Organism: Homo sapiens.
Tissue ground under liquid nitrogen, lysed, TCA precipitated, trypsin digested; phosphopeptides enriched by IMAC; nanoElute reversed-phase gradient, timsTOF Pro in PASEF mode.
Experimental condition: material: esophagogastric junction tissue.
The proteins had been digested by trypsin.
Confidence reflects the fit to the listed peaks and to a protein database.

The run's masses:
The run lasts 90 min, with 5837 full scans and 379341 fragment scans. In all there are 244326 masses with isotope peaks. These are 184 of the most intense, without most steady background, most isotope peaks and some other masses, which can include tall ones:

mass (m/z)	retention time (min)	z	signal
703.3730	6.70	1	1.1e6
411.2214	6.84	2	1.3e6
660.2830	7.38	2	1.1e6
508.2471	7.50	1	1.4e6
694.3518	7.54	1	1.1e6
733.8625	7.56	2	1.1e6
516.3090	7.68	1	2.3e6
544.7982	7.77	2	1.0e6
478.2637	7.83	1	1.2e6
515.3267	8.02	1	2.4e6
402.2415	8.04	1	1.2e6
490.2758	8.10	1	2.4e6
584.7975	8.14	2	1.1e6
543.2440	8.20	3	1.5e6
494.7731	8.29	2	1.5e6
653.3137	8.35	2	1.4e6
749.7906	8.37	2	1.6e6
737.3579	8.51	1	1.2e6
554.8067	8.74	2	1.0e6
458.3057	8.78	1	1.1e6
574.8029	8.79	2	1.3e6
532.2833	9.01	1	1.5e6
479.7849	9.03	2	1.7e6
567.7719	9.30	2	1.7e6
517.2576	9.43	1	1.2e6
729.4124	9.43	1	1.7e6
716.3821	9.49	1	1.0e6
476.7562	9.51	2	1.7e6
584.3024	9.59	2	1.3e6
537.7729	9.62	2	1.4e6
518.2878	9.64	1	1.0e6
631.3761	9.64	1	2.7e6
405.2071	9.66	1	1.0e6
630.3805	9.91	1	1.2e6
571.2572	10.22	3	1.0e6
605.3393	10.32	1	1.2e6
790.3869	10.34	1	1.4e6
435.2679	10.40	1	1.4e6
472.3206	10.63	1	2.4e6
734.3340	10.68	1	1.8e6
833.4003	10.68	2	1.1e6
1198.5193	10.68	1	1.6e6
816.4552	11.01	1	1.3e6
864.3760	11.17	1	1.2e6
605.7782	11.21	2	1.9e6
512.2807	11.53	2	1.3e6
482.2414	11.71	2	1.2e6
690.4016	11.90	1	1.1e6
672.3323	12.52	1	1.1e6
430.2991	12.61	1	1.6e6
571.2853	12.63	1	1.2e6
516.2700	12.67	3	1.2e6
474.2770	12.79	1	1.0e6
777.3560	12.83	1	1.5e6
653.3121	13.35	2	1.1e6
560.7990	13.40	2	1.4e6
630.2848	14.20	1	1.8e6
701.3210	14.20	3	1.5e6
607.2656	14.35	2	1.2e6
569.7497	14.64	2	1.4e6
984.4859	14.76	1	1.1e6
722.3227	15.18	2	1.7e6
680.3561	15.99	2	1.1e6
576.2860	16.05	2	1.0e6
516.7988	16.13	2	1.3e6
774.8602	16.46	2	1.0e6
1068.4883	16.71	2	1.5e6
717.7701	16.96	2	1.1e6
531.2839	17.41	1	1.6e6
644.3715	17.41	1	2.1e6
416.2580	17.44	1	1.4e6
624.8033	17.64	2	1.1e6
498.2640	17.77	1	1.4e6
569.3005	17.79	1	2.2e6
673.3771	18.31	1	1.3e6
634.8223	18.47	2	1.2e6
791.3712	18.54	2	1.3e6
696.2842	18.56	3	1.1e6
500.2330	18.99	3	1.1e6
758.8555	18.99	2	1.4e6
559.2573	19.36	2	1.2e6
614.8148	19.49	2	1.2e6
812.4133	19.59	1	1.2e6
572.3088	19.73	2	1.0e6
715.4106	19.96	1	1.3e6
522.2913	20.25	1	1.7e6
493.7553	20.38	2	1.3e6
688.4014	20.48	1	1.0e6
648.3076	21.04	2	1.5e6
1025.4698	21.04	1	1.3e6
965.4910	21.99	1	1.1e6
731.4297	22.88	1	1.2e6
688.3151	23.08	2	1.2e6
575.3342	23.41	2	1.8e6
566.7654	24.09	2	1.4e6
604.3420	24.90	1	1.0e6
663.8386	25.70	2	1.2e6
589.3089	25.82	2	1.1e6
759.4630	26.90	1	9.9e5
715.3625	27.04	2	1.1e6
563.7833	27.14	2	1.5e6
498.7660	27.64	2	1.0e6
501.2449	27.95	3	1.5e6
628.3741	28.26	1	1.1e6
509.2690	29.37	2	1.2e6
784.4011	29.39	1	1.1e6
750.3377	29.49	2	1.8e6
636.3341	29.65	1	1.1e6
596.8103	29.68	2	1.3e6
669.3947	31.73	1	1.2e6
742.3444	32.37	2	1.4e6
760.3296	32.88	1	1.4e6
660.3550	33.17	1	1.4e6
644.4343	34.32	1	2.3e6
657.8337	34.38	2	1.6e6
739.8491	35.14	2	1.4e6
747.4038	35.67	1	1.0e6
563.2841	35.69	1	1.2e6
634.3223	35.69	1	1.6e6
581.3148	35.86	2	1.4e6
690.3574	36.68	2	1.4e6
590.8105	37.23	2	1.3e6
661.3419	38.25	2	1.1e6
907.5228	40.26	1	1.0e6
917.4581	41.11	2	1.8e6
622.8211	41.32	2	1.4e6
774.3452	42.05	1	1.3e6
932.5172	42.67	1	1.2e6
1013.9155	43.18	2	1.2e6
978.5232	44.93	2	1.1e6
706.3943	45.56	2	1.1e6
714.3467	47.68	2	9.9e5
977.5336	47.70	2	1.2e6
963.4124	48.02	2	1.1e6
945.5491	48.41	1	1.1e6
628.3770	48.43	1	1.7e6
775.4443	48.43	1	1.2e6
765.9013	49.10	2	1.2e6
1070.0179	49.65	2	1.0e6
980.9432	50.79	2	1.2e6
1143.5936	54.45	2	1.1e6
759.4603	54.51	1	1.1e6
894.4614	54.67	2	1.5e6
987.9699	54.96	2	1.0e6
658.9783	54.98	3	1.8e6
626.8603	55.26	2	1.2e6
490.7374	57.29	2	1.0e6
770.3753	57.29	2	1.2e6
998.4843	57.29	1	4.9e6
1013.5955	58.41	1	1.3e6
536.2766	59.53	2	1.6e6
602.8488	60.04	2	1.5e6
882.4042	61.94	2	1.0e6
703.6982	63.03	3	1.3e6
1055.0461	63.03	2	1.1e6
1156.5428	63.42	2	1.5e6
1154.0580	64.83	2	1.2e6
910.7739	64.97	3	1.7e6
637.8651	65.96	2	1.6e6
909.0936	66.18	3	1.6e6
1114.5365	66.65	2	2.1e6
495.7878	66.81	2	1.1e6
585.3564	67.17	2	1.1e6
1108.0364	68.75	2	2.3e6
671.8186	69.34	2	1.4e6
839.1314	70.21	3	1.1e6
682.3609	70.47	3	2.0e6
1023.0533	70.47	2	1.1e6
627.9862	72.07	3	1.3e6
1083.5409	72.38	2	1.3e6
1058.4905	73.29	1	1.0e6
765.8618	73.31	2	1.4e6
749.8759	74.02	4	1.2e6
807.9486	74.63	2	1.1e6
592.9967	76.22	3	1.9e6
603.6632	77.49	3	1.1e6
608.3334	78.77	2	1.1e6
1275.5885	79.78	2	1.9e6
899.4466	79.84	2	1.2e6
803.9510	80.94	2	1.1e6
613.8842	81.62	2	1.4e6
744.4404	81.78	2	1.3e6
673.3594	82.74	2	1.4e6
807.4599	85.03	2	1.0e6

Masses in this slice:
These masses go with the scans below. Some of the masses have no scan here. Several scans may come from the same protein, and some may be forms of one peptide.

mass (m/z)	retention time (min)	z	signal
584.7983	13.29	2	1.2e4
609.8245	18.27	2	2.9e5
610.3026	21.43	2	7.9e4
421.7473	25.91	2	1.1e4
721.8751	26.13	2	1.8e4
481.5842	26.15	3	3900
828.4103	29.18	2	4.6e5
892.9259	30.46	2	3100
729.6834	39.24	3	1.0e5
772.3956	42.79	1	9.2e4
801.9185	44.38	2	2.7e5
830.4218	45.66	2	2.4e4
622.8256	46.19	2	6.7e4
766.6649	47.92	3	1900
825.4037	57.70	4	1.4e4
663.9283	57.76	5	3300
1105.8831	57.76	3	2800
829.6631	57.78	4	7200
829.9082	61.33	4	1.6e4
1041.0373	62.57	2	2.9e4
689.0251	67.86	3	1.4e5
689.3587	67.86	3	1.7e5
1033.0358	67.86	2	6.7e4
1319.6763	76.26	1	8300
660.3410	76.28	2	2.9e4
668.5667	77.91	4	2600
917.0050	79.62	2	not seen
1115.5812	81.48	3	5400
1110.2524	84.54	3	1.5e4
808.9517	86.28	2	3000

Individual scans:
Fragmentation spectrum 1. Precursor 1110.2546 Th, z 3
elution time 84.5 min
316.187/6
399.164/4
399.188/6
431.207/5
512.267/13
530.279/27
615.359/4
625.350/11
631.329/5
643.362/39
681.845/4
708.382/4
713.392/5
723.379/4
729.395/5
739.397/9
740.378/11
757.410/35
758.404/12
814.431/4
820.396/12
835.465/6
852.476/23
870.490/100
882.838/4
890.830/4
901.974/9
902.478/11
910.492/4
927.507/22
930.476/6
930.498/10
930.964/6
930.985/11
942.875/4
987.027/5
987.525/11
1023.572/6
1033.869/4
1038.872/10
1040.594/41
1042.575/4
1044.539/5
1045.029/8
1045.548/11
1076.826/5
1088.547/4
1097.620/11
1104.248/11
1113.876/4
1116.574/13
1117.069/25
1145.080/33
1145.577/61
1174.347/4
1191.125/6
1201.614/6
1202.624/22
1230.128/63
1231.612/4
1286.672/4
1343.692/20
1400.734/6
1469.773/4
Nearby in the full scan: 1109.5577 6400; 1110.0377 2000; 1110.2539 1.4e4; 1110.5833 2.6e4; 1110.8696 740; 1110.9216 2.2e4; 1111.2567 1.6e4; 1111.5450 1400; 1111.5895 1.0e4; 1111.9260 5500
Plausible peptides:
  TITDVINIGIGGSDLGPLMVTEALKPYSSGGPR - 0.99
Interpreted peaks: 820.396 is y8; 631.329 is y12²⁺; 681.845 is y13²⁺; 901.974 is y17²⁺; 930.498 is y18²⁺; 987.027 is y19²⁺; 1044.539 is y20²⁺; 1116.574 is y22²⁺; 1145.080 is y23²⁺; 1201.614 is y24²⁺; 1230.128 is y25²⁺; 1286.672 is y26²⁺; 1343.692 is y27²⁺; 1038.872 is y31³⁺; 316.187 is b3; 431.207 is b4; 530.279 is b5; 643.362 is b6; 757.410 is b7; 870.490 is b8; 927.507 is b9; 1040.594 is b10; 1097.620 is b11; 1469.773 is b15; 930.476 is y9-H2O; 512.267 is b5-H2O; 625.350 is b6-H2O; 739.397 is b7-H2O; 740.378 is b7-NH3; 852.476 is b8-H2O; 910.492 is b9-NH3; 1023.572 is b10-NH3; 1104.248 is prec-H2O³⁺; 902.478 is y17²⁺ M+1; 987.525 is y19²⁺ M+1; 1117.069 is y22²⁺ M+1; 1145.577 is y23²⁺ M+1

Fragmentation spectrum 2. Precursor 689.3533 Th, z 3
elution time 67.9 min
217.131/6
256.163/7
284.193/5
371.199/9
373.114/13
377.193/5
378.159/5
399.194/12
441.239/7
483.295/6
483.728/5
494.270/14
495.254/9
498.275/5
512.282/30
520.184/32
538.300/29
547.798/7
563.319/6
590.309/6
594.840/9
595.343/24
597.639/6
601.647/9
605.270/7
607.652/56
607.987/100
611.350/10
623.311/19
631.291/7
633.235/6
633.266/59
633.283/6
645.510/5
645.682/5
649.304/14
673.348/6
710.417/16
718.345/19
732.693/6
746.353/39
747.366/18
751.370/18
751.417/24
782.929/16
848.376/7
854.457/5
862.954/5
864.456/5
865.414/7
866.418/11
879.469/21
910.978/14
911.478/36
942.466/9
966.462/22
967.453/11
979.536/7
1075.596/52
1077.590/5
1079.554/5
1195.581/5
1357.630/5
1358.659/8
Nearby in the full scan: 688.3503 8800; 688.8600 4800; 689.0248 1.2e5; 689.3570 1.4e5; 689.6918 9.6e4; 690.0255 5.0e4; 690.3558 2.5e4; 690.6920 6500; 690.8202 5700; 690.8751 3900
Plausible peptides: none found

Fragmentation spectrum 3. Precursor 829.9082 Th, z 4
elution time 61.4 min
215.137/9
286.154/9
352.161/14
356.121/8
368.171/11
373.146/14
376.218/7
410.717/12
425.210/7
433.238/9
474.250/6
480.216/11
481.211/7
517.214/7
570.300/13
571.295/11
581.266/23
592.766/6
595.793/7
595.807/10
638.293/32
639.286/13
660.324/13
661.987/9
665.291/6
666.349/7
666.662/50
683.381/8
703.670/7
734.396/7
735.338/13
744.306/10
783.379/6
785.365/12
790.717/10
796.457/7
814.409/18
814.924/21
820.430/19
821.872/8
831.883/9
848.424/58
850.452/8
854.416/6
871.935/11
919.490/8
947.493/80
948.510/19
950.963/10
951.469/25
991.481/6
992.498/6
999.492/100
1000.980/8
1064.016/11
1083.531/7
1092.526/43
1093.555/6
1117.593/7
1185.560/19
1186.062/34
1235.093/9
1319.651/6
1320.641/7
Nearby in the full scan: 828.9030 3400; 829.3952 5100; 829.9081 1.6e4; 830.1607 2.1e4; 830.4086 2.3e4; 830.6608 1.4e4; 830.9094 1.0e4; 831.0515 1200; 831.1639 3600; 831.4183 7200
Plausible peptides:
  VDHQTGPIVWGEPGTN[Deamidated]GQHAFYQLIHQGTK - 0.90
Interpreted peaks: 433.238 is y4; 570.300 is y5; 683.381 is y6; 796.457 is y7; 814.409 is y14²⁺; 871.935 is y15²⁺; 950.963 is y17²⁺; 999.492 is y18²⁺; 666.662 is y18³⁺; 1064.016 is y19²⁺; 1092.526 is y20²⁺; 1185.560 is y21²⁺; 790.717 is y21³⁺; 1235.093 is y22²⁺; 352.161 is b3; 480.216 is b4; 581.266 is b5; 638.293 is b6; 735.338 is b7; 368.171 is b7²⁺; 848.424 is b8; 947.493 is b9; 474.250 is b9²⁺; 595.807 is b11²⁺; 1319.651 is b12; 660.324 is b12²⁺; 666.349 is y6-NH3; 1083.531 is y20-H2O²⁺; 820.430 is a8; 286.154 is internal VW; 1186.062 is y21²⁺ M+1

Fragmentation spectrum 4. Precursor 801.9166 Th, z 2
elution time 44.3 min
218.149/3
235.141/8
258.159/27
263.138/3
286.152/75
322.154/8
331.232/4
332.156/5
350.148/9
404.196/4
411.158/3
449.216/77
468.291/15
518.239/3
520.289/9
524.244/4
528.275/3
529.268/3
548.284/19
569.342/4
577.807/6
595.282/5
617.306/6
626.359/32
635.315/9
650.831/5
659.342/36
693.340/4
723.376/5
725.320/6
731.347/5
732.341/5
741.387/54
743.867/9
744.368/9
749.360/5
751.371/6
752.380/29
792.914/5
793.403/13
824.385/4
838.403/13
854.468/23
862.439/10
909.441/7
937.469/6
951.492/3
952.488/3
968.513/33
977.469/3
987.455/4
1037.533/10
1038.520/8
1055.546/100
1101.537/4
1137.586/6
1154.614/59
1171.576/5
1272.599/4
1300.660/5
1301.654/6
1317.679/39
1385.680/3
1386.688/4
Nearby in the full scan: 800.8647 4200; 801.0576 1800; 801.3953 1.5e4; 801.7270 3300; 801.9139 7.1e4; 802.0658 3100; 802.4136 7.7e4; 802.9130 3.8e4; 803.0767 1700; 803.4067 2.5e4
Plausible peptides:
  VWYVSNIDGTHIAK - 0.99
Interpreted peaks: 218.149 is y2; 331.232 is y3; 468.291 is y4; 569.342 is y5; 626.359 is y6; 741.387 is y7; 854.468 is y8; 968.513 is y9; 1055.546 is y10; 528.275 is y10²⁺; 1154.614 is y11; 577.807 is y11²⁺; 1317.679 is y12; 659.342 is y12²⁺; 752.380 is y13²⁺; 286.152 is b2; 449.216 is b3; 548.284 is b4; 635.315 is b5; 749.360 is b6; 862.439 is b7; 977.469 is b8; 1272.599 is b11; 1385.680 is b12; 693.340 is b12²⁺; 723.376 is y7-H2O; 951.492 is y9-NH3; 1037.533 is y10-H2O; 1038.520 is y10-NH3; 1137.586 is y11-NH3; 1300.660 is y12-NH3; 650.831 is y12-NH3²⁺; 743.867 is y13-NH3²⁺; 617.306 is b5-H2O; 731.347 is b6-H2O; 732.341 is b6-NH3; 258.159 is a2; 520.289 is a4; 792.914 is prec-H2O²⁺; 793.403 is prec-NH3²⁺; 235.141 is internal YV-CO; 263.138 is internal YV; 322.154 is internal WY-CO; 350.148 is internal WY; 411.158 is internal DGTH; 744.368 is y13-NH3²⁺ M+1; 952.488 is y9-NH3 M+1; 1301.654 is y12-NH3 M+1; 1386.688 is b12 M+1

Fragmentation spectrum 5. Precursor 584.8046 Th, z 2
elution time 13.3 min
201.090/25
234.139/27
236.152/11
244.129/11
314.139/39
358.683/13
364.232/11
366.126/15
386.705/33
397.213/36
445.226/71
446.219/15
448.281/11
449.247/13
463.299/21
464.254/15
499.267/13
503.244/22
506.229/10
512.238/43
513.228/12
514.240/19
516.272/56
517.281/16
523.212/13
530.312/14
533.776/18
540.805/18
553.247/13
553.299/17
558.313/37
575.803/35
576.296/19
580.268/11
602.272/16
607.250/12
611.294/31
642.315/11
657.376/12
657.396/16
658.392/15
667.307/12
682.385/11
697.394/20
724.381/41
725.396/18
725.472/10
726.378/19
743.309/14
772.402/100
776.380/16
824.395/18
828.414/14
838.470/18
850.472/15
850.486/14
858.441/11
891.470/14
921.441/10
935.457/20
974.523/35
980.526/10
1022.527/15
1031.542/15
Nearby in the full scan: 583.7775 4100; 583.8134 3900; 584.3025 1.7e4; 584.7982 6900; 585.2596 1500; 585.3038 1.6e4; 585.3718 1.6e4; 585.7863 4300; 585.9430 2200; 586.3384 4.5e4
Plausible peptides:
  HGHILVDYSK - 0.99
Interpreted peaks: 234.139 is y2; 611.294 is y5; 724.381 is y6; 974.523 is y8; 1031.542 is y9; 516.272 is y9²⁺; 445.226 is b4; 558.313 is b5; 657.376 is b6; 772.402 is b7; 386.705 is b7²⁺; 935.457 is b8; 530.312 is a5; 575.803 is prec-H2O²⁺; 576.296 is prec-NH3²⁺; 364.232 is internal HIL; 366.126 is internal DYS; 463.299 is internal HILV

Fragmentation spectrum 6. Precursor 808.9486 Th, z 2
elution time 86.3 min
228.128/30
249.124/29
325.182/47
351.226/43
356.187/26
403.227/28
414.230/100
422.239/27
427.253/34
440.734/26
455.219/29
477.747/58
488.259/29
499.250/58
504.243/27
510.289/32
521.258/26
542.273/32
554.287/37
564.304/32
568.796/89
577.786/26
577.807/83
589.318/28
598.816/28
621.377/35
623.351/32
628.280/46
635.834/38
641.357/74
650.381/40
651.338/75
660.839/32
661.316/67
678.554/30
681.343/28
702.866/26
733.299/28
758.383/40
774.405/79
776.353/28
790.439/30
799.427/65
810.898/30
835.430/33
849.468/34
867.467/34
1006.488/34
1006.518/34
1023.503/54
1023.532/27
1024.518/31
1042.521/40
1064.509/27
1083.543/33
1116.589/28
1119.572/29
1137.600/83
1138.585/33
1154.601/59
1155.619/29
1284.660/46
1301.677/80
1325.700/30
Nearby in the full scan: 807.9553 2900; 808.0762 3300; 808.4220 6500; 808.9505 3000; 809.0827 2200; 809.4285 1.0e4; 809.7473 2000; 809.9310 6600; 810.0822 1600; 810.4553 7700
Plausible peptides:
  TLAQLNPESSLFIIA - 0.80
Interpreted peaks: 414.230 is b4; 641.357 is b6; 867.467 is b8; 1154.601 is b11; 1301.677 is b12; 510.289 is b5-NH3; 623.351 is b6-H2O; 1023.503 is b10-H2O; 1137.600 is b11-NH3; 1284.660 is b12-NH3; 661.316 is internal PESSLF

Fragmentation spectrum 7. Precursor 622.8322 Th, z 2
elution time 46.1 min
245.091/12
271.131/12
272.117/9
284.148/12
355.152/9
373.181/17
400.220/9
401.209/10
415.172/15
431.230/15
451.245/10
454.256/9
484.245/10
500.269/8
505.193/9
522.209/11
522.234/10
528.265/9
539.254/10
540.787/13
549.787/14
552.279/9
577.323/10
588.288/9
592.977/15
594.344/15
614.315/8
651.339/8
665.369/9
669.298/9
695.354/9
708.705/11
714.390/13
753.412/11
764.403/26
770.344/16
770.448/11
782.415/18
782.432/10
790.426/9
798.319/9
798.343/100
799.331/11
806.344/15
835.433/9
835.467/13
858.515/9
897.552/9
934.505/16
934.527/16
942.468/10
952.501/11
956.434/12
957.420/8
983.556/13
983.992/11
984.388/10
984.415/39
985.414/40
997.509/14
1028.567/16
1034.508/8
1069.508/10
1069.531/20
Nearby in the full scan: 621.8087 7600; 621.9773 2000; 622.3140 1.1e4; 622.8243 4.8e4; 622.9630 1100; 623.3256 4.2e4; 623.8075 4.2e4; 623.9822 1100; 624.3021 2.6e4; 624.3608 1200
Plausible peptides:
  [Delta:H(2)C(2)]-HFVALSTNTTK - 0.80
Interpreted peaks: 651.339 is y6; 764.403 is y7; 835.467 is y8; 934.527 is y9; 594.344 is b5; 782.415 is b7; 997.509 is b9; 549.787 is b10²⁺; 540.787 is b10-H2O²⁺; 614.315 is prec-NH3²⁺

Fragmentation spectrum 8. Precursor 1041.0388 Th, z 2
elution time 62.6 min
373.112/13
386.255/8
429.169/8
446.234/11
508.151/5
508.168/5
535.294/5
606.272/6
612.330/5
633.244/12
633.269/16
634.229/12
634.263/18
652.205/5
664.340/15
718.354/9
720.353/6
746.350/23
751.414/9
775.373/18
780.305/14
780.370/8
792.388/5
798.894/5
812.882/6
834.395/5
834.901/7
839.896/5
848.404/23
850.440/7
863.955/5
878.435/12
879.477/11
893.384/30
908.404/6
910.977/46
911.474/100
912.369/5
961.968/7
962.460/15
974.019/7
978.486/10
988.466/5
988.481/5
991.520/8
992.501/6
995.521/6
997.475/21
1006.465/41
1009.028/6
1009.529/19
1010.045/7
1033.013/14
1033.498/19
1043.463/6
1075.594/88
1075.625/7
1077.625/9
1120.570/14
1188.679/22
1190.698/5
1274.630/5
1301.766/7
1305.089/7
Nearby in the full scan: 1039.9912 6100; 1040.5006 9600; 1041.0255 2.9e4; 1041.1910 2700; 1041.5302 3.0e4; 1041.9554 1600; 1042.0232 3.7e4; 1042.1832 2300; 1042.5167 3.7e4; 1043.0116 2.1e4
Plausible peptides:
  M[Oxidation]IPC[Carbamidomethyl]DFLIPVQTQHPIR - 0.90
Interpreted peaks: 751.414 is y6; 879.477 is y7; 1075.594 is y9; 1188.679 is y10; 1301.766 is y11; 910.977 is y15²⁺; 633.244 is b5; 780.305 is b6; 893.384 is b7; 1006.465 is b8; 988.466 is b8-H2O; 839.896 is b14-H2O²⁺; 1009.028 is prec-CH4SO²⁺; 633.269 is internal PC[Carbamidomethyl]DFL; 746.350 is internal PC[Carbamidomethyl]DFLI

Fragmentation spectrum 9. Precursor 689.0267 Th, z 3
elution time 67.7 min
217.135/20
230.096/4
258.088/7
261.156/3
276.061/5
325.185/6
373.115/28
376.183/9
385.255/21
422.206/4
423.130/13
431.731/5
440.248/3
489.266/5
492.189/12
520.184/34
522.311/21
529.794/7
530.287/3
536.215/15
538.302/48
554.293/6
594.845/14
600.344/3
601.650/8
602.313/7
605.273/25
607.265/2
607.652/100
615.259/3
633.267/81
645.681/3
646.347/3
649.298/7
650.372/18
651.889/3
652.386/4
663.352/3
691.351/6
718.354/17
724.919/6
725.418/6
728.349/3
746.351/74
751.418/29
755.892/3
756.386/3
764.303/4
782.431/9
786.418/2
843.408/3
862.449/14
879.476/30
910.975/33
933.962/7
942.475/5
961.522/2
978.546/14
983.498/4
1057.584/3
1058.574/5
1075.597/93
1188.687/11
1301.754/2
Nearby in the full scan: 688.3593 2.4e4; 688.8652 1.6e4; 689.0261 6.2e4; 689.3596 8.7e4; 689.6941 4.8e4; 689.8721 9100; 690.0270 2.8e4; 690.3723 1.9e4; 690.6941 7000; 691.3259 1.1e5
Compared with scan 8, the neutral mass is about 16.00 Da lighter. Recurring here: that scan's y6, y7, y9, y10, y11 and y15²⁺. Moved by the same mass: that scan's b6 to 764.303.
Plausible peptides:
  MIPC[Carbamidomethyl]DFLIPVQTQHPIR - 0.99
Interpreted peaks: 385.255 is y3; 522.311 is y4; 650.372 is y5; 751.418 is y6; 879.476 is y7; 978.546 is y8; 1075.597 is y9; 538.302 is y9²⁺; 1188.687 is y10; 594.845 is y10²⁺; 1301.754 is y11; 724.919 is y12²⁺; 782.431 is y13²⁺; 862.449 is y14²⁺; 910.975 is y15²⁺; 607.652 is y15³⁺; 764.303 is b6; 431.731 is y7-NH3²⁺; 961.522 is y8-NH3; 1057.584 is y9-H2O; 1058.574 is y9-NH3; 529.794 is y9-NH3²⁺; 217.135 is a2; 230.096 is internal PC[Carbamidomethyl]-CO; 258.088 is internal PC[Carbamidomethyl]; 325.185 is internal PVQ; 373.115 is internal PC[Carbamidomethyl]D; 376.183 is internal DFL; 423.130 is internal C[Carbamidomethyl]DF; 489.266 is internal DFLI; 520.184 is internal PC[Carbamidomethyl]DF; 536.215 is internal C[Carbamidomethyl]DFL; 554.293 is internal PVQTQ; 633.267 is internal PC[Carbamidomethyl]DFL; 691.351 is internal PVQTQH; 746.351 is internal PC[Carbamidomethyl]DFLI; 725.418 is y12²⁺ M+1

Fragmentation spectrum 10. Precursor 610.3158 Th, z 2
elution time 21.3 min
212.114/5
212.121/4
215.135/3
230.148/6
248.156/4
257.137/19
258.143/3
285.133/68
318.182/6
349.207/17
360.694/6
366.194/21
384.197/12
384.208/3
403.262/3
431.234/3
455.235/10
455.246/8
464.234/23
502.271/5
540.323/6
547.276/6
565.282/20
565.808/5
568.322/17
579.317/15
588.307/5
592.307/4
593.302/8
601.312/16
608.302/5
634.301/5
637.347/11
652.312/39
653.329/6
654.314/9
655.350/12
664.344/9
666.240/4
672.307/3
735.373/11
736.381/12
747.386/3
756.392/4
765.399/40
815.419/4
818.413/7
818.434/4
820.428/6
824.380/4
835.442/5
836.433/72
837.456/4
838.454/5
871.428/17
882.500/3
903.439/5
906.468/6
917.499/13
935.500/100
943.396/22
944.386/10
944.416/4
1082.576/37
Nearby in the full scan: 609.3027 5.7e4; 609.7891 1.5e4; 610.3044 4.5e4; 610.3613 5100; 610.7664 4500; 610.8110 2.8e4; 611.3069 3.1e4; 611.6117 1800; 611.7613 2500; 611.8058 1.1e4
Plausible peptides:
  HFVALSTN[Deamidated]TTK - 0.99
Interpreted peaks: 248.156 is y2; 349.207 is y3; 464.234 is y4; 565.282 is y5; 652.312 is y6; 765.399 is y7; 836.433 is y8; 935.500 is y9; 1082.576 is y10; 285.133 is b2; 455.235 is b4; 568.322 is b5; 655.350 is b6; 756.392 is b7; 871.428 is b8; 230.148 is y2-H2O; 547.276 is y5-H2O; 634.301 is y6-H2O; 747.386 is y7-H2O; 917.499 is y9-H2O; 366.194 is b3-H2O; 637.347 is b6-H2O; 257.137 is a2; 540.323 is a5; 601.312 is prec-H2O²⁺; 318.182 is internal FVA

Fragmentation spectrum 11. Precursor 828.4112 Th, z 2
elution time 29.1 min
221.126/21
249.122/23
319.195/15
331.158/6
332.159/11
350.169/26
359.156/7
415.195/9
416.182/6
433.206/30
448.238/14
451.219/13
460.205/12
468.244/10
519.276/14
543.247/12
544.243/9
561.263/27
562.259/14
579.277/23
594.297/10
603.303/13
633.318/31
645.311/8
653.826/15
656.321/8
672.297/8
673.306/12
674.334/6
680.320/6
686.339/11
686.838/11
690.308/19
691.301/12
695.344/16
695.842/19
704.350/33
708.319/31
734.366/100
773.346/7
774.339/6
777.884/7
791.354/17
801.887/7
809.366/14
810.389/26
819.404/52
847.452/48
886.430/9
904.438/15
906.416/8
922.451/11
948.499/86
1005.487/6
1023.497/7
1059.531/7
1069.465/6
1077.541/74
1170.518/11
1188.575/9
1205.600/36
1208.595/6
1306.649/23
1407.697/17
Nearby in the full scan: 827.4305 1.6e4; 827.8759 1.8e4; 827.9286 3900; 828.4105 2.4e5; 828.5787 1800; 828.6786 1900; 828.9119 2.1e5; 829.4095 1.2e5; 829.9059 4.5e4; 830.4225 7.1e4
Plausible peptides:
  TFTTQETITNAETAK - 0.99
Interpreted peaks: 319.195 is y3; 448.238 is y4; 519.276 is y5; 633.318 is y6; 734.366 is y7; 847.452 is y8; 948.499 is y9; 1077.541 is y10; 1205.600 is y11; 603.303 is y11²⁺; 1306.649 is y12; 653.826 is y12²⁺; 1407.697 is y13; 704.350 is y13²⁺; 777.884 is y14²⁺; 249.122 is b2; 350.169 is b3; 451.219 is b4; 579.277 is b5; 708.319 is b6; 809.366 is b7; 922.451 is b8; 1023.497 is b9; 1059.531 is y10-H2O; 1188.575 is y11-NH3; 594.297 is y11-H2O²⁺; 645.311 is y12-NH3²⁺; 695.344 is y13-H2O²⁺; 695.842 is y13-NH3²⁺; 332.159 is b3-H2O; 433.206 is b4-H2O; 561.263 is b5-H2O; 690.308 is b6-H2O; 791.354 is b7-H2O; 904.438 is b8-H2O; 1005.487 is b9-H2O; 221.126 is a2; 680.320 is a6; 819.404 is prec-H2O²⁺; 331.158 is internal TTQ; 359.156 is internal TQE; 460.205 is internal TTQE

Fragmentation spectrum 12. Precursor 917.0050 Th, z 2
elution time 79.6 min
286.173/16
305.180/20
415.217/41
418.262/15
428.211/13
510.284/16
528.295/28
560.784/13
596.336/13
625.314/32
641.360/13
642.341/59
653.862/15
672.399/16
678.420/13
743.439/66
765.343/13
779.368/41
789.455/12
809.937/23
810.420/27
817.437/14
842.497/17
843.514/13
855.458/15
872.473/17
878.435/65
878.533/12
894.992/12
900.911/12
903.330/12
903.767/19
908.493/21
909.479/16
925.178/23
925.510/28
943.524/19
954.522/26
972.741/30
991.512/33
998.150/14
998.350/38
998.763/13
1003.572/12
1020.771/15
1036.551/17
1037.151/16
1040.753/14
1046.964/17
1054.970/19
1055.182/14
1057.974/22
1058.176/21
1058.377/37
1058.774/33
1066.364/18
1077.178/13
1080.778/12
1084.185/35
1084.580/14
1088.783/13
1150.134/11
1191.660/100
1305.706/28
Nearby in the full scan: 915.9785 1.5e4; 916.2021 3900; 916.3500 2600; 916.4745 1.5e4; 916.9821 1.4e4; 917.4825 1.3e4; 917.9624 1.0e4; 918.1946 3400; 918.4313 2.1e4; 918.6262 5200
Plausible peptides:
  TLAQ[Deamidated]LNPESSLFIIASK - 0.99
Interpreted peaks: 305.180 is y3; 418.262 is y4; 678.420 is y6; 878.533 is y8; 1191.660 is y11; 596.336 is y11²⁺; 1305.706 is y12; 809.937 is y15²⁺; 286.173 is b3; 415.217 is b4; 528.295 is b5; 642.341 is b6; 510.284 is b5-H2O; 625.314 is b6-NH3; 908.493 is prec-NH3²⁺; 428.211 is internal AQ[Deamidated]LN

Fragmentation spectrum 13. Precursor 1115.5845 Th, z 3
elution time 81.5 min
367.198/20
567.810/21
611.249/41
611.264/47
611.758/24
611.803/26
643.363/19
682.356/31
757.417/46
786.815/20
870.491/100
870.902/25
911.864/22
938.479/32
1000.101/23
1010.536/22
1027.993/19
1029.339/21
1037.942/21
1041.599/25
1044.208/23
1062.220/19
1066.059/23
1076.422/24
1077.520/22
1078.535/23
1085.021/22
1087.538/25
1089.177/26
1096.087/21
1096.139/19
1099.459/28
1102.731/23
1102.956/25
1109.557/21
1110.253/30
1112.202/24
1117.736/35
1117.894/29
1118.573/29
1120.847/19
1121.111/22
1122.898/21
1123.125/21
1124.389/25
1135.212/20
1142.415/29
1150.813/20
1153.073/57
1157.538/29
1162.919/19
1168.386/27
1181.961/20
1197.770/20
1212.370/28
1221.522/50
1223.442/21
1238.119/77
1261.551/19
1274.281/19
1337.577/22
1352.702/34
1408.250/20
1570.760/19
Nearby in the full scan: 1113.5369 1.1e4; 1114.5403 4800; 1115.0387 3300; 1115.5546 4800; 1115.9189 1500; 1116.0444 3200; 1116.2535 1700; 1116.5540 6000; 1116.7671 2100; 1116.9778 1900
Compared with scan 1, the neutral mass is about 15.99 Da heavier. Recurring here: scan 1's b6, b7 and b8. Moved by the same mass, divided by the ion's charge: that scan's y18²⁺ to 938.479, y23²⁺ to 1153.073, y25²⁺ to 1238.119, y31³⁺ to 1044.208.
Plausible peptides:
  TITDVINIGIGGSDLGPLM[Oxidation]VTEALKPYSSGGPR - 0.60
Interpreted peaks: 938.479 is y18²⁺; 1153.073 is y23²⁺; 1238.119 is y25²⁺; 1408.250 is y28²⁺; 1044.208 is y31³⁺; 643.363 is b6; 757.417 is b7; 870.491 is b8; 1087.538 is y21-NH3²⁺

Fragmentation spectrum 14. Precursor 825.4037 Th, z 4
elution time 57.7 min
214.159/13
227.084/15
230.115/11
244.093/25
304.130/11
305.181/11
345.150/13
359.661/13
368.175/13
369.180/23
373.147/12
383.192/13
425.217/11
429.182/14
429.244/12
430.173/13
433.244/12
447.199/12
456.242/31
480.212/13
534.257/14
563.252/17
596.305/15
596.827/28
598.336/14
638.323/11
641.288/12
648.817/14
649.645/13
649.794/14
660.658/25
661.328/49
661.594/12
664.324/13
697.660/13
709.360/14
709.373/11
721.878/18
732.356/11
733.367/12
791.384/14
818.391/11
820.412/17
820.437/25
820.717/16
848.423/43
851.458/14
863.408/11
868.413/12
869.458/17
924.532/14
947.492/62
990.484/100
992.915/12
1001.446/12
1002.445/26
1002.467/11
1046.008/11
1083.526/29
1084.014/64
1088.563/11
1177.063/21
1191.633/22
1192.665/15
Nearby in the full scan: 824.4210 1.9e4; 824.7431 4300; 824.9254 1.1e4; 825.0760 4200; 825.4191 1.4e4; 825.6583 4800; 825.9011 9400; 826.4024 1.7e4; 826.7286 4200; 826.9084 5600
Plausible peptides:
  VDHQTGPIVWGEPGTN[Ammonia-loss]GQHAFYQLIHQGTK - 0.25
  VDHQTGPIVWGEPGTNGQ[Ammonia-loss]HAFYQLIHQGTK - 0.15
Interpreted peaks (best match): 305.181 is y3; 433.244 is y4; 924.532 is y8; 721.878 is y12²⁺; 990.484 is y18²⁺; 660.658 is y18³⁺; 1083.526 is y20²⁺; 480.212 is b4; 368.175 is b7²⁺; 848.423 is b8; 947.492 is b9; 1046.008 is y19-H2O²⁺; 563.252 is b5-H2O; 359.661 is b7-NH3²⁺; 373.147 is internal WGE

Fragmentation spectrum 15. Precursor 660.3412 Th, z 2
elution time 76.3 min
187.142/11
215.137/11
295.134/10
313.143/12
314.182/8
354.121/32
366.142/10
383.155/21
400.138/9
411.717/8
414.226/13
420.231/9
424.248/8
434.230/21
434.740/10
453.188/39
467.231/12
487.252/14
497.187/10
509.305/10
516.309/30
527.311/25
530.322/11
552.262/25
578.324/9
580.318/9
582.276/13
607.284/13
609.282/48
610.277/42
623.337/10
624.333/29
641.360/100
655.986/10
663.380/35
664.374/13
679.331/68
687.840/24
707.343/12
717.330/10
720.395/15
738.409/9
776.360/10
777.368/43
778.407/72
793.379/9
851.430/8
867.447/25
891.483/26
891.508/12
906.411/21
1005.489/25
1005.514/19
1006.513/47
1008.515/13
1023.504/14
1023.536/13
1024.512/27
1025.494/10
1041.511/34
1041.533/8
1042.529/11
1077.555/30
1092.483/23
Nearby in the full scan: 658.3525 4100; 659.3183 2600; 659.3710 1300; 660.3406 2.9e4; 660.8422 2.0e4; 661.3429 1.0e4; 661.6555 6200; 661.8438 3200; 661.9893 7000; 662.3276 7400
Plausible peptides:
  TLAQLNPESSLF - 0.99
Interpreted peaks: 582.276 is y5; 679.331 is y6; 793.379 is y7; 215.137 is b2; 414.226 is b4; 527.311 is b5; 641.360 is b6; 738.409 is b7; 867.447 is b8; 1041.511 is b10; 776.360 is y7-NH3; 509.305 is b5-H2O; 623.337 is b6-H2O; 624.333 is b6-NH3; 720.395 is b7-H2O; 1023.504 is b10-H2O; 1024.512 is b10-NH3; 187.142 is a2

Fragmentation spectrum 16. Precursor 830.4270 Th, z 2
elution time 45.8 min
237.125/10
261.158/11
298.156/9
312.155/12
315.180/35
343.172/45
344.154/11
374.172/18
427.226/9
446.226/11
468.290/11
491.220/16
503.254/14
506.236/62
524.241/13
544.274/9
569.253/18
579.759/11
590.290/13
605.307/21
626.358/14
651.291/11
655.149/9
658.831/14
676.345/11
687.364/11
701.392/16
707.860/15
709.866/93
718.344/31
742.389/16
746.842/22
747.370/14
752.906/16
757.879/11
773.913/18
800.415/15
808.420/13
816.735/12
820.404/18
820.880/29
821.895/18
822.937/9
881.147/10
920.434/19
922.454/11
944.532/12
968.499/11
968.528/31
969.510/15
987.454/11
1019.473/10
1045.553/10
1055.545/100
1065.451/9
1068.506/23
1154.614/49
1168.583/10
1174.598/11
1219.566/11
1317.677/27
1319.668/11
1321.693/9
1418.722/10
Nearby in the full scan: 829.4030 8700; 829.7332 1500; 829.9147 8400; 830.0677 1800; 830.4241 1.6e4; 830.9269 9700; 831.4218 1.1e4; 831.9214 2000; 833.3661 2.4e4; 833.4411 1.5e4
Plausible peptides:
  [Carbamidomethyl]-VWYVSNIDGTHIAK - 0.40
Interpreted peaks: 468.290 is y4; 626.358 is y6; 968.528 is y9; 1055.545 is y10; 1154.614 is y11; 1317.677 is y12; 343.172 is b2; 506.236 is b3; 605.307 is b4; 315.180 is a2

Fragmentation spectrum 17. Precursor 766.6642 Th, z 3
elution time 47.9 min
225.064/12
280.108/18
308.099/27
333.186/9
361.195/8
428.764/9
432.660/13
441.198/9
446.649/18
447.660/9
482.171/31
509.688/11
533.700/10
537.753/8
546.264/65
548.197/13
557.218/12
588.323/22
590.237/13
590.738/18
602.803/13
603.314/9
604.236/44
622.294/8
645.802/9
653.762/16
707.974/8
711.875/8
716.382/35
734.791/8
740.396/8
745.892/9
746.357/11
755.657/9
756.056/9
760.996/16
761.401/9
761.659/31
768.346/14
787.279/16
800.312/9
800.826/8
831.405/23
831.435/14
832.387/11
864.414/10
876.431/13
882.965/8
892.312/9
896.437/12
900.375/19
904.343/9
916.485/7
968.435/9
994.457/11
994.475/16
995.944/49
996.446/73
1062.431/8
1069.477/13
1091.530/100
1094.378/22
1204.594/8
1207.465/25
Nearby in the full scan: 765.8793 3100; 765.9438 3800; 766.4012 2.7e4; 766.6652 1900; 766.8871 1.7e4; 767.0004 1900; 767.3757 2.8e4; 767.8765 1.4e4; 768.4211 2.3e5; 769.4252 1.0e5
Plausible peptides:
  C[Carbamidomethyl]FGC[Carbamidomethyl]ETHAMLPYDQYLHR - 0.99
Interpreted peaks: 588.323 is y4; 716.382 is y5; 831.405 is y6; 994.475 is y7; 1091.530 is y8; 546.264 is y8²⁺; 1204.594 is y9; 602.803 is y9²⁺; 995.944 is y16²⁺; 1069.477 is y17²⁺; 892.312 is b7; 446.649 is b7²⁺; 482.171 is b8²⁺; 1094.378 is b9; 1207.465 is b10; 604.236 is b10²⁺; 1062.431 is b17²⁺; 537.753 is y8-NH3²⁺; 280.108 is a2; 760.996 is prec-NH3³⁺; 996.446 is y16²⁺ M+1

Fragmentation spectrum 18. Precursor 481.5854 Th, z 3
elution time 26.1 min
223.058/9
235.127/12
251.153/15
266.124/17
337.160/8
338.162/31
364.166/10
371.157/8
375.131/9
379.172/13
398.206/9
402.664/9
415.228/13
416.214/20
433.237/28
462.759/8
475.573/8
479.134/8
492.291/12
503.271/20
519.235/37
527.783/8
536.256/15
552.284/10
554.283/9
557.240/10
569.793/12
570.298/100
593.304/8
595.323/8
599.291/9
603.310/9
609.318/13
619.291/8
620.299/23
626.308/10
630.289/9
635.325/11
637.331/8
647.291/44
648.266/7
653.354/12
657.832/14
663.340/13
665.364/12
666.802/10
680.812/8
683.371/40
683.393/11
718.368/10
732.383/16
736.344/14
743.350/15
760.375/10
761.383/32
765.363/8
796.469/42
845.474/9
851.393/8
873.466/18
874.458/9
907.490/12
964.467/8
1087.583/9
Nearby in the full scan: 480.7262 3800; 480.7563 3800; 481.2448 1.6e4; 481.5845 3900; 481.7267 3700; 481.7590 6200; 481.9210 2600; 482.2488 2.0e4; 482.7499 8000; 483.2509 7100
Relative to scan 3, the neutral mass is about 1873.87 Da lighter. Recurring here: that scan's y4, y5, y6 and y7.
Plausible peptides:
  HAFYQLIHQGTK - 0.99
Interpreted peaks: 433.237 is y4; 570.298 is y5; 683.393 is y6; 796.469 is y7; 462.759 is y8²⁺; 1087.583 is y9; 653.354 is y11²⁺; 519.235 is b4; 647.291 is b5; 760.375 is b6; 873.466 is b7; 569.793 is b9²⁺; 415.228 is y4-H2O; 416.214 is y4-NH3; 552.284 is y5-H2O; 665.364 is y6-H2O; 907.490 is y8-NH3; 609.318 is y10-NH3²⁺; 338.162 is b3-H2O; 743.350 is b6-NH3; 732.383 is a6; 266.124 is internal HQ; 492.291 is internal QLIH

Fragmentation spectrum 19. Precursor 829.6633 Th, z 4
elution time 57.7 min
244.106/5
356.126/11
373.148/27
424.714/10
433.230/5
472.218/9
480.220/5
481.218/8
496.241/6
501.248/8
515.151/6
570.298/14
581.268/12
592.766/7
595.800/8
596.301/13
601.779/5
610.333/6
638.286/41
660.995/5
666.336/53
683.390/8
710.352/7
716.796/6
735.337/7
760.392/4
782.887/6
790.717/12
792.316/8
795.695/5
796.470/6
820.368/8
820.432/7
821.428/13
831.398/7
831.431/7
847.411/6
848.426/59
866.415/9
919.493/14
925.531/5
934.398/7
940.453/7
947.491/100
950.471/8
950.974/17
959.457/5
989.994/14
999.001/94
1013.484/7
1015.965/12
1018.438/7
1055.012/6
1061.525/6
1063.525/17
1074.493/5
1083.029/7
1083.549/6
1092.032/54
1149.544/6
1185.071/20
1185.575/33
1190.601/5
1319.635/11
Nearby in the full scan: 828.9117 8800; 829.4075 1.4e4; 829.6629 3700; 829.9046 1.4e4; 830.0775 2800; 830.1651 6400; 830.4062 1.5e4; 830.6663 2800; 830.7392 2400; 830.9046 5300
Against scan 3, this peptide measures about 0.98 Da lighter. The peaks in common include scan 3's b7, b8, b9, b11²⁺, b12, y5, y6 and y7. Moved by the same mass, divided by the ion's charge: scan 3's y17²⁺ to 950.471, y18²⁺ to 999.001, y18³⁺ to 666.336, y19²⁺ to 1063.525, y20²⁺ to 1092.032.
Plausible peptides:
  VDHQTGPIVWGEPGTNGQHAFYQLIHQGTK - 0.90
Interpreted peaks: 570.298 is y5; 683.390 is y6; 796.470 is y7; 950.471 is y17²⁺; 999.001 is y18²⁺; 666.336 is y18³⁺; 1063.525 is y19²⁺; 1092.032 is y20²⁺; 1185.071 is y21²⁺; 480.220 is b4; 581.268 is b5; 638.286 is b6; 735.337 is b7; 848.426 is b8; 424.714 is b8²⁺; 947.491 is b9; 1190.601 is b11; 595.800 is b11²⁺; 1319.635 is b12; 989.994 is y18-H2O²⁺; 1055.012 is y19-NH3²⁺; 1083.029 is y20-H2O²⁺; 831.398 is b8-NH3; 820.432 is a8; 919.493 is a9; 244.106 is internal WG; 373.148 is internal WGE; 472.218 is internal VWGE; 950.974 is y17²⁺ M+1; 1185.575 is y21²⁺ M+1

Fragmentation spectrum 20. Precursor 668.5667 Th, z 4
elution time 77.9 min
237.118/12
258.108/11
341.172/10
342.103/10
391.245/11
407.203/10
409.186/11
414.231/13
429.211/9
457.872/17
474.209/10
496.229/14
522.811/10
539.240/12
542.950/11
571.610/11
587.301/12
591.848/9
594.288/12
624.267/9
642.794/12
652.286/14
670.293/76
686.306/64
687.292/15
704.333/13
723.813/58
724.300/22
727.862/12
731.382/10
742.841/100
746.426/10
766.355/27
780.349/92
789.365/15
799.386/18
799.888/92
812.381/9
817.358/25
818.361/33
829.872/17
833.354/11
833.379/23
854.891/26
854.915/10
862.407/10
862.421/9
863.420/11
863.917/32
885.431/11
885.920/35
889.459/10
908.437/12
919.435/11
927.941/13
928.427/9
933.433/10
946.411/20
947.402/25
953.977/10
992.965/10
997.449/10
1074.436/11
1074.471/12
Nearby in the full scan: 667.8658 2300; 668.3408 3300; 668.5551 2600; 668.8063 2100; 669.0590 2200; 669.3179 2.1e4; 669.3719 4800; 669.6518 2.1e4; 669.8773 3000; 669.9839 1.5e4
Plausible peptides:
  HVGFDNFEQLLSGAHWMDQHFR - 0.90
Interpreted peaks: 587.301 is y4; 833.379 is y6; 642.794 is y10²⁺; 686.306 is y11²⁺; 457.872 is y11³⁺; 742.841 is y12²⁺; 799.386 is y13²⁺; 863.420 is y14²⁺; 927.941 is y15²⁺; 812.381 is y20³⁺; 670.293 is b6; 817.358 is b7; 409.186 is b7²⁺; 946.411 is b8; 1074.471 is b9; 594.288 is b10²⁺; 854.915 is y14-NH3²⁺; 919.435 is y15-NH3²⁺; 992.965 is y16-NH3²⁺; 652.286 is b6-H2O; 789.365 is a7

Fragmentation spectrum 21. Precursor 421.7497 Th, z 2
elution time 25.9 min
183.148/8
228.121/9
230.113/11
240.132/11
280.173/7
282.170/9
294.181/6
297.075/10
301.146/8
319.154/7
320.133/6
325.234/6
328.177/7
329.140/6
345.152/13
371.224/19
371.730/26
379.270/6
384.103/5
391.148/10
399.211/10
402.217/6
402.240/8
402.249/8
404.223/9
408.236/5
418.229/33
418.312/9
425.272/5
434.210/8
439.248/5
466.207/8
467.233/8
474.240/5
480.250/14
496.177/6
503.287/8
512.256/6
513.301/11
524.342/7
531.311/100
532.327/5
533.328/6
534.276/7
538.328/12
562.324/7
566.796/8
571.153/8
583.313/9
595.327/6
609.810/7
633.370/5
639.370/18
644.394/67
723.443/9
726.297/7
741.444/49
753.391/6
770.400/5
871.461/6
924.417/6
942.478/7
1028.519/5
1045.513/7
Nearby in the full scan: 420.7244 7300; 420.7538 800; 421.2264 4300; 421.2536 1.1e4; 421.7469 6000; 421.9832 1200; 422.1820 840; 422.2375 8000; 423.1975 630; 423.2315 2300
Plausible peptides:
  TPILVDGK - 0.99
Interpreted peaks: 319.154 is y3; 418.229 is y4; 531.311 is y5; 644.394 is y6; 741.444 is y7; 371.224 is y7²⁺; 425.272 is b4; 524.342 is b5; 639.370 is b6; 301.146 is y3-H2O; 513.301 is y5-H2O; 723.443 is y7-H2O; 294.181 is b3-H2O

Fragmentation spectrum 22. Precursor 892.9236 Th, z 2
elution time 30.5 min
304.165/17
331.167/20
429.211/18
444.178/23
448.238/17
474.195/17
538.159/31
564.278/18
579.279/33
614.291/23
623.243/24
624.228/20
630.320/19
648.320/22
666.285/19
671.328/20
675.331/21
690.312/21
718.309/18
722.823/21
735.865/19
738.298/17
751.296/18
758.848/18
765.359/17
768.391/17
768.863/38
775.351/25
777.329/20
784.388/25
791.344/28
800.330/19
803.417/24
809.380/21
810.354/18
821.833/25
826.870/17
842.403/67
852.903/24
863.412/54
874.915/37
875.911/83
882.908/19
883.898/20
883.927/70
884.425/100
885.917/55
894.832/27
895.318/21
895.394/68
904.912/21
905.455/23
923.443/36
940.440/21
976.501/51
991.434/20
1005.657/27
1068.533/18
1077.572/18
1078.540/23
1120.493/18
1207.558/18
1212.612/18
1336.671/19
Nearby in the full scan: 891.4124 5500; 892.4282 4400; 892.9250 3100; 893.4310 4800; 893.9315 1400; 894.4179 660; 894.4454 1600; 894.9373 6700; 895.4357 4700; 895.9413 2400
Compared with scan 11, this peptide measures about 129.02 Da heavier. The peaks in common include scan 11's b5 and b7. Shifted by that mass, divided by the ion's charge: scan 11's y13²⁺ to 768.863 (y14²⁺ here), y14²⁺ to 842.403 (y15²⁺ here).
Plausible peptides:
  TFTTQETITNAETAKE - 0.75
Interpreted peaks: 448.238 is y4; 648.320 is y6; 863.412 is y8; 976.501 is y9; 768.863 is y14²⁺; 842.403 is y15²⁺; 579.279 is b5; 809.380 is b7; 630.320 is y6-H2O; 690.312 is b6-H2O; 791.344 is b7-H2O; 1120.493 is b10-NH3; 883.927 is prec-H2O²⁺; 884.425 is prec-NH3²⁺

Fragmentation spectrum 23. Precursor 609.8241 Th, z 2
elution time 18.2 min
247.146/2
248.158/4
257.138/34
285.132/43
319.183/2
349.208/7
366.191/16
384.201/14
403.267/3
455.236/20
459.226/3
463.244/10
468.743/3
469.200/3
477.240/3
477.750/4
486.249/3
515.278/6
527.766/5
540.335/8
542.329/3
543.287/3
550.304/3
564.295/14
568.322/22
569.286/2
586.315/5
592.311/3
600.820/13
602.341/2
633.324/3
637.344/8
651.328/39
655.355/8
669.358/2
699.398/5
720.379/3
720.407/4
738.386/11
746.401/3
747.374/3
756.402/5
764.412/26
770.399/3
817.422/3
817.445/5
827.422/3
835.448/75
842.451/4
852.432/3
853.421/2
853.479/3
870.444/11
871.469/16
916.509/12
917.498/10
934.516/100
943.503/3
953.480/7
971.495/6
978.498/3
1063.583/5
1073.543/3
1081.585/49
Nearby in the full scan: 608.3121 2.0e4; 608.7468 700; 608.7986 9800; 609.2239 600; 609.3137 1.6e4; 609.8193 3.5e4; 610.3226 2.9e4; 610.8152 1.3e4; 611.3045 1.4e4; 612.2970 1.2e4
Against scan 10, the neutral mass is about 0.98 Da lighter. The peaks in common include scan 10's b2, b4, b5, b6, b7, y2 and y3. Shifted by that mass: scan 10's b8 to 870.444, y4 to 463.244, y5 to 564.295, y6 to 651.328, y7 to 764.412.
Plausible peptides:
  HFVALSTNTTK - 0.99
Interpreted peaks: 248.158 is y2; 349.208 is y3; 463.244 is y4; 564.295 is y5; 651.328 is y6; 764.412 is y7; 835.448 is y8; 934.516 is y9; 1081.585 is y10; 285.132 is b2; 384.201 is b3; 455.236 is b4; 568.322 is b5; 655.355 is b6; 756.402 is b7; 870.444 is b8; 971.495 is b9; 486.249 is b9²⁺; 633.324 is y6-H2O; 746.401 is y7-H2O; 817.445 is y8-H2O; 916.509 is y9-H2O; 917.498 is y9-NH3; 1063.583 is y10-H2O; 366.191 is b3-H2O; 637.344 is b6-H2O; 738.386 is b7-H2O; 852.432 is b8-H2O; 853.421 is b8-NH3; 953.480 is b9-H2O; 477.240 is b9-H2O²⁺; 527.766 is b10-H2O²⁺; 257.138 is a2; 842.451 is a8; 600.820 is prec-H2O²⁺

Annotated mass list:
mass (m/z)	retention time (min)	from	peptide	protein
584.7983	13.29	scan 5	HGHILVDYSK	GPI
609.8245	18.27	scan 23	HFVALSTNTTK	GPI
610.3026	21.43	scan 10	HFVALSTN[Deamidated]TTK	GPI
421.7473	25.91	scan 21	TPILVDGK	GPI
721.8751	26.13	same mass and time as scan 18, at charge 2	HAFYQLIHQGTK	GPI
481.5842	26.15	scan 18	HAFYQLIHQGTK	GPI
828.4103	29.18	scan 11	TFTTQETITNAETAK	GPI
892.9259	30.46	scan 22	TFTTQETITNAETAKE (uncertain)	GPI, if the peptide is right
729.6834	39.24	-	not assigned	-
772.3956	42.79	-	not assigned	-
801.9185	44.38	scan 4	VWYVSNIDGTHIAK	GPI
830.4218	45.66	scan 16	[Carbamidomethyl]-VWYVSNIDGTHIAK (only a guess)	GPI, if the peptide is right
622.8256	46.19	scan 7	[Delta:H(2)C(2)]-HFVALSTNTTK (uncertain)	GPI, if the peptide is right
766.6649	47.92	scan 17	C[Carbamidomethyl]FGC[Carbamidomethyl]ETHAMLPYDQYLHR	GPI
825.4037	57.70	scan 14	VDHQTGPIVWGEPGTN[Ammonia-loss]GQHAFYQLIHQGTK (only a guess)	GPI, if the peptide is right
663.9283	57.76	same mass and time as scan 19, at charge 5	VDHQTGPIVWGEPGTNGQHAFYQLIHQGTK	GPI
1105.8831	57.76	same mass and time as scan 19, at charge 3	VDHQTGPIVWGEPGTNGQHAFYQLIHQGTK	GPI
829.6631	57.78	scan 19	VDHQTGPIVWGEPGTNGQHAFYQLIHQGTK	GPI
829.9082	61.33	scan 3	VDHQTGPIVWGEPGTN[Deamidated]GQHAFYQLIHQGTK	GPI
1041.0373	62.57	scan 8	M[Oxidation]IPC[Carbamidomethyl]DFLIPVQTQHPIR	GPI
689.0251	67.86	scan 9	MIPC[Carbamidomethyl]DFLIPVQTQHPIR	GPI
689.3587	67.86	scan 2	not assigned	-
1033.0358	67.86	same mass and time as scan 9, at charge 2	MIPC[Carbamidomethyl]DFLIPVQTQHPIR	GPI
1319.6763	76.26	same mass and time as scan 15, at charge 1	TLAQLNPESSLF	GPI
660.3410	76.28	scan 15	TLAQLNPESSLF	GPI
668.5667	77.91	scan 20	HVGFDNFEQLLSGAHWMDQHFR	GPI
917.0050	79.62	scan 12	TLAQ[Deamidated]LNPESSLFIIASK	GPI
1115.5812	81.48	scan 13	TITDVINIGIGGSDLGPLM[Oxidation]VTEALKPYSSGGPR (uncertain)	GPI, if the peptide is right
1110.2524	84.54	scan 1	TITDVINIGIGGSDLGPLMVTEALKPYSSGGPR	GPI
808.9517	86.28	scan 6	TLAQLNPESSLFIIA (uncertain)	GPI, if the peptide is right

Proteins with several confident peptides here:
- Scans 1, 3, 4, 5, 8, 9, 10, 11, 12, 15, 17, 18, 19, 20, 21 and 23: 13 peptides of Glucose-6-phosphate isomerase (GPI, P06744). These scans cover residues 48-57, 109-116, 148-226, 242-252, 287-308, 330-347 and 371-417 of its 558 residues. Scans 6, 7, 13, 14, 16 and 22 may belong here too.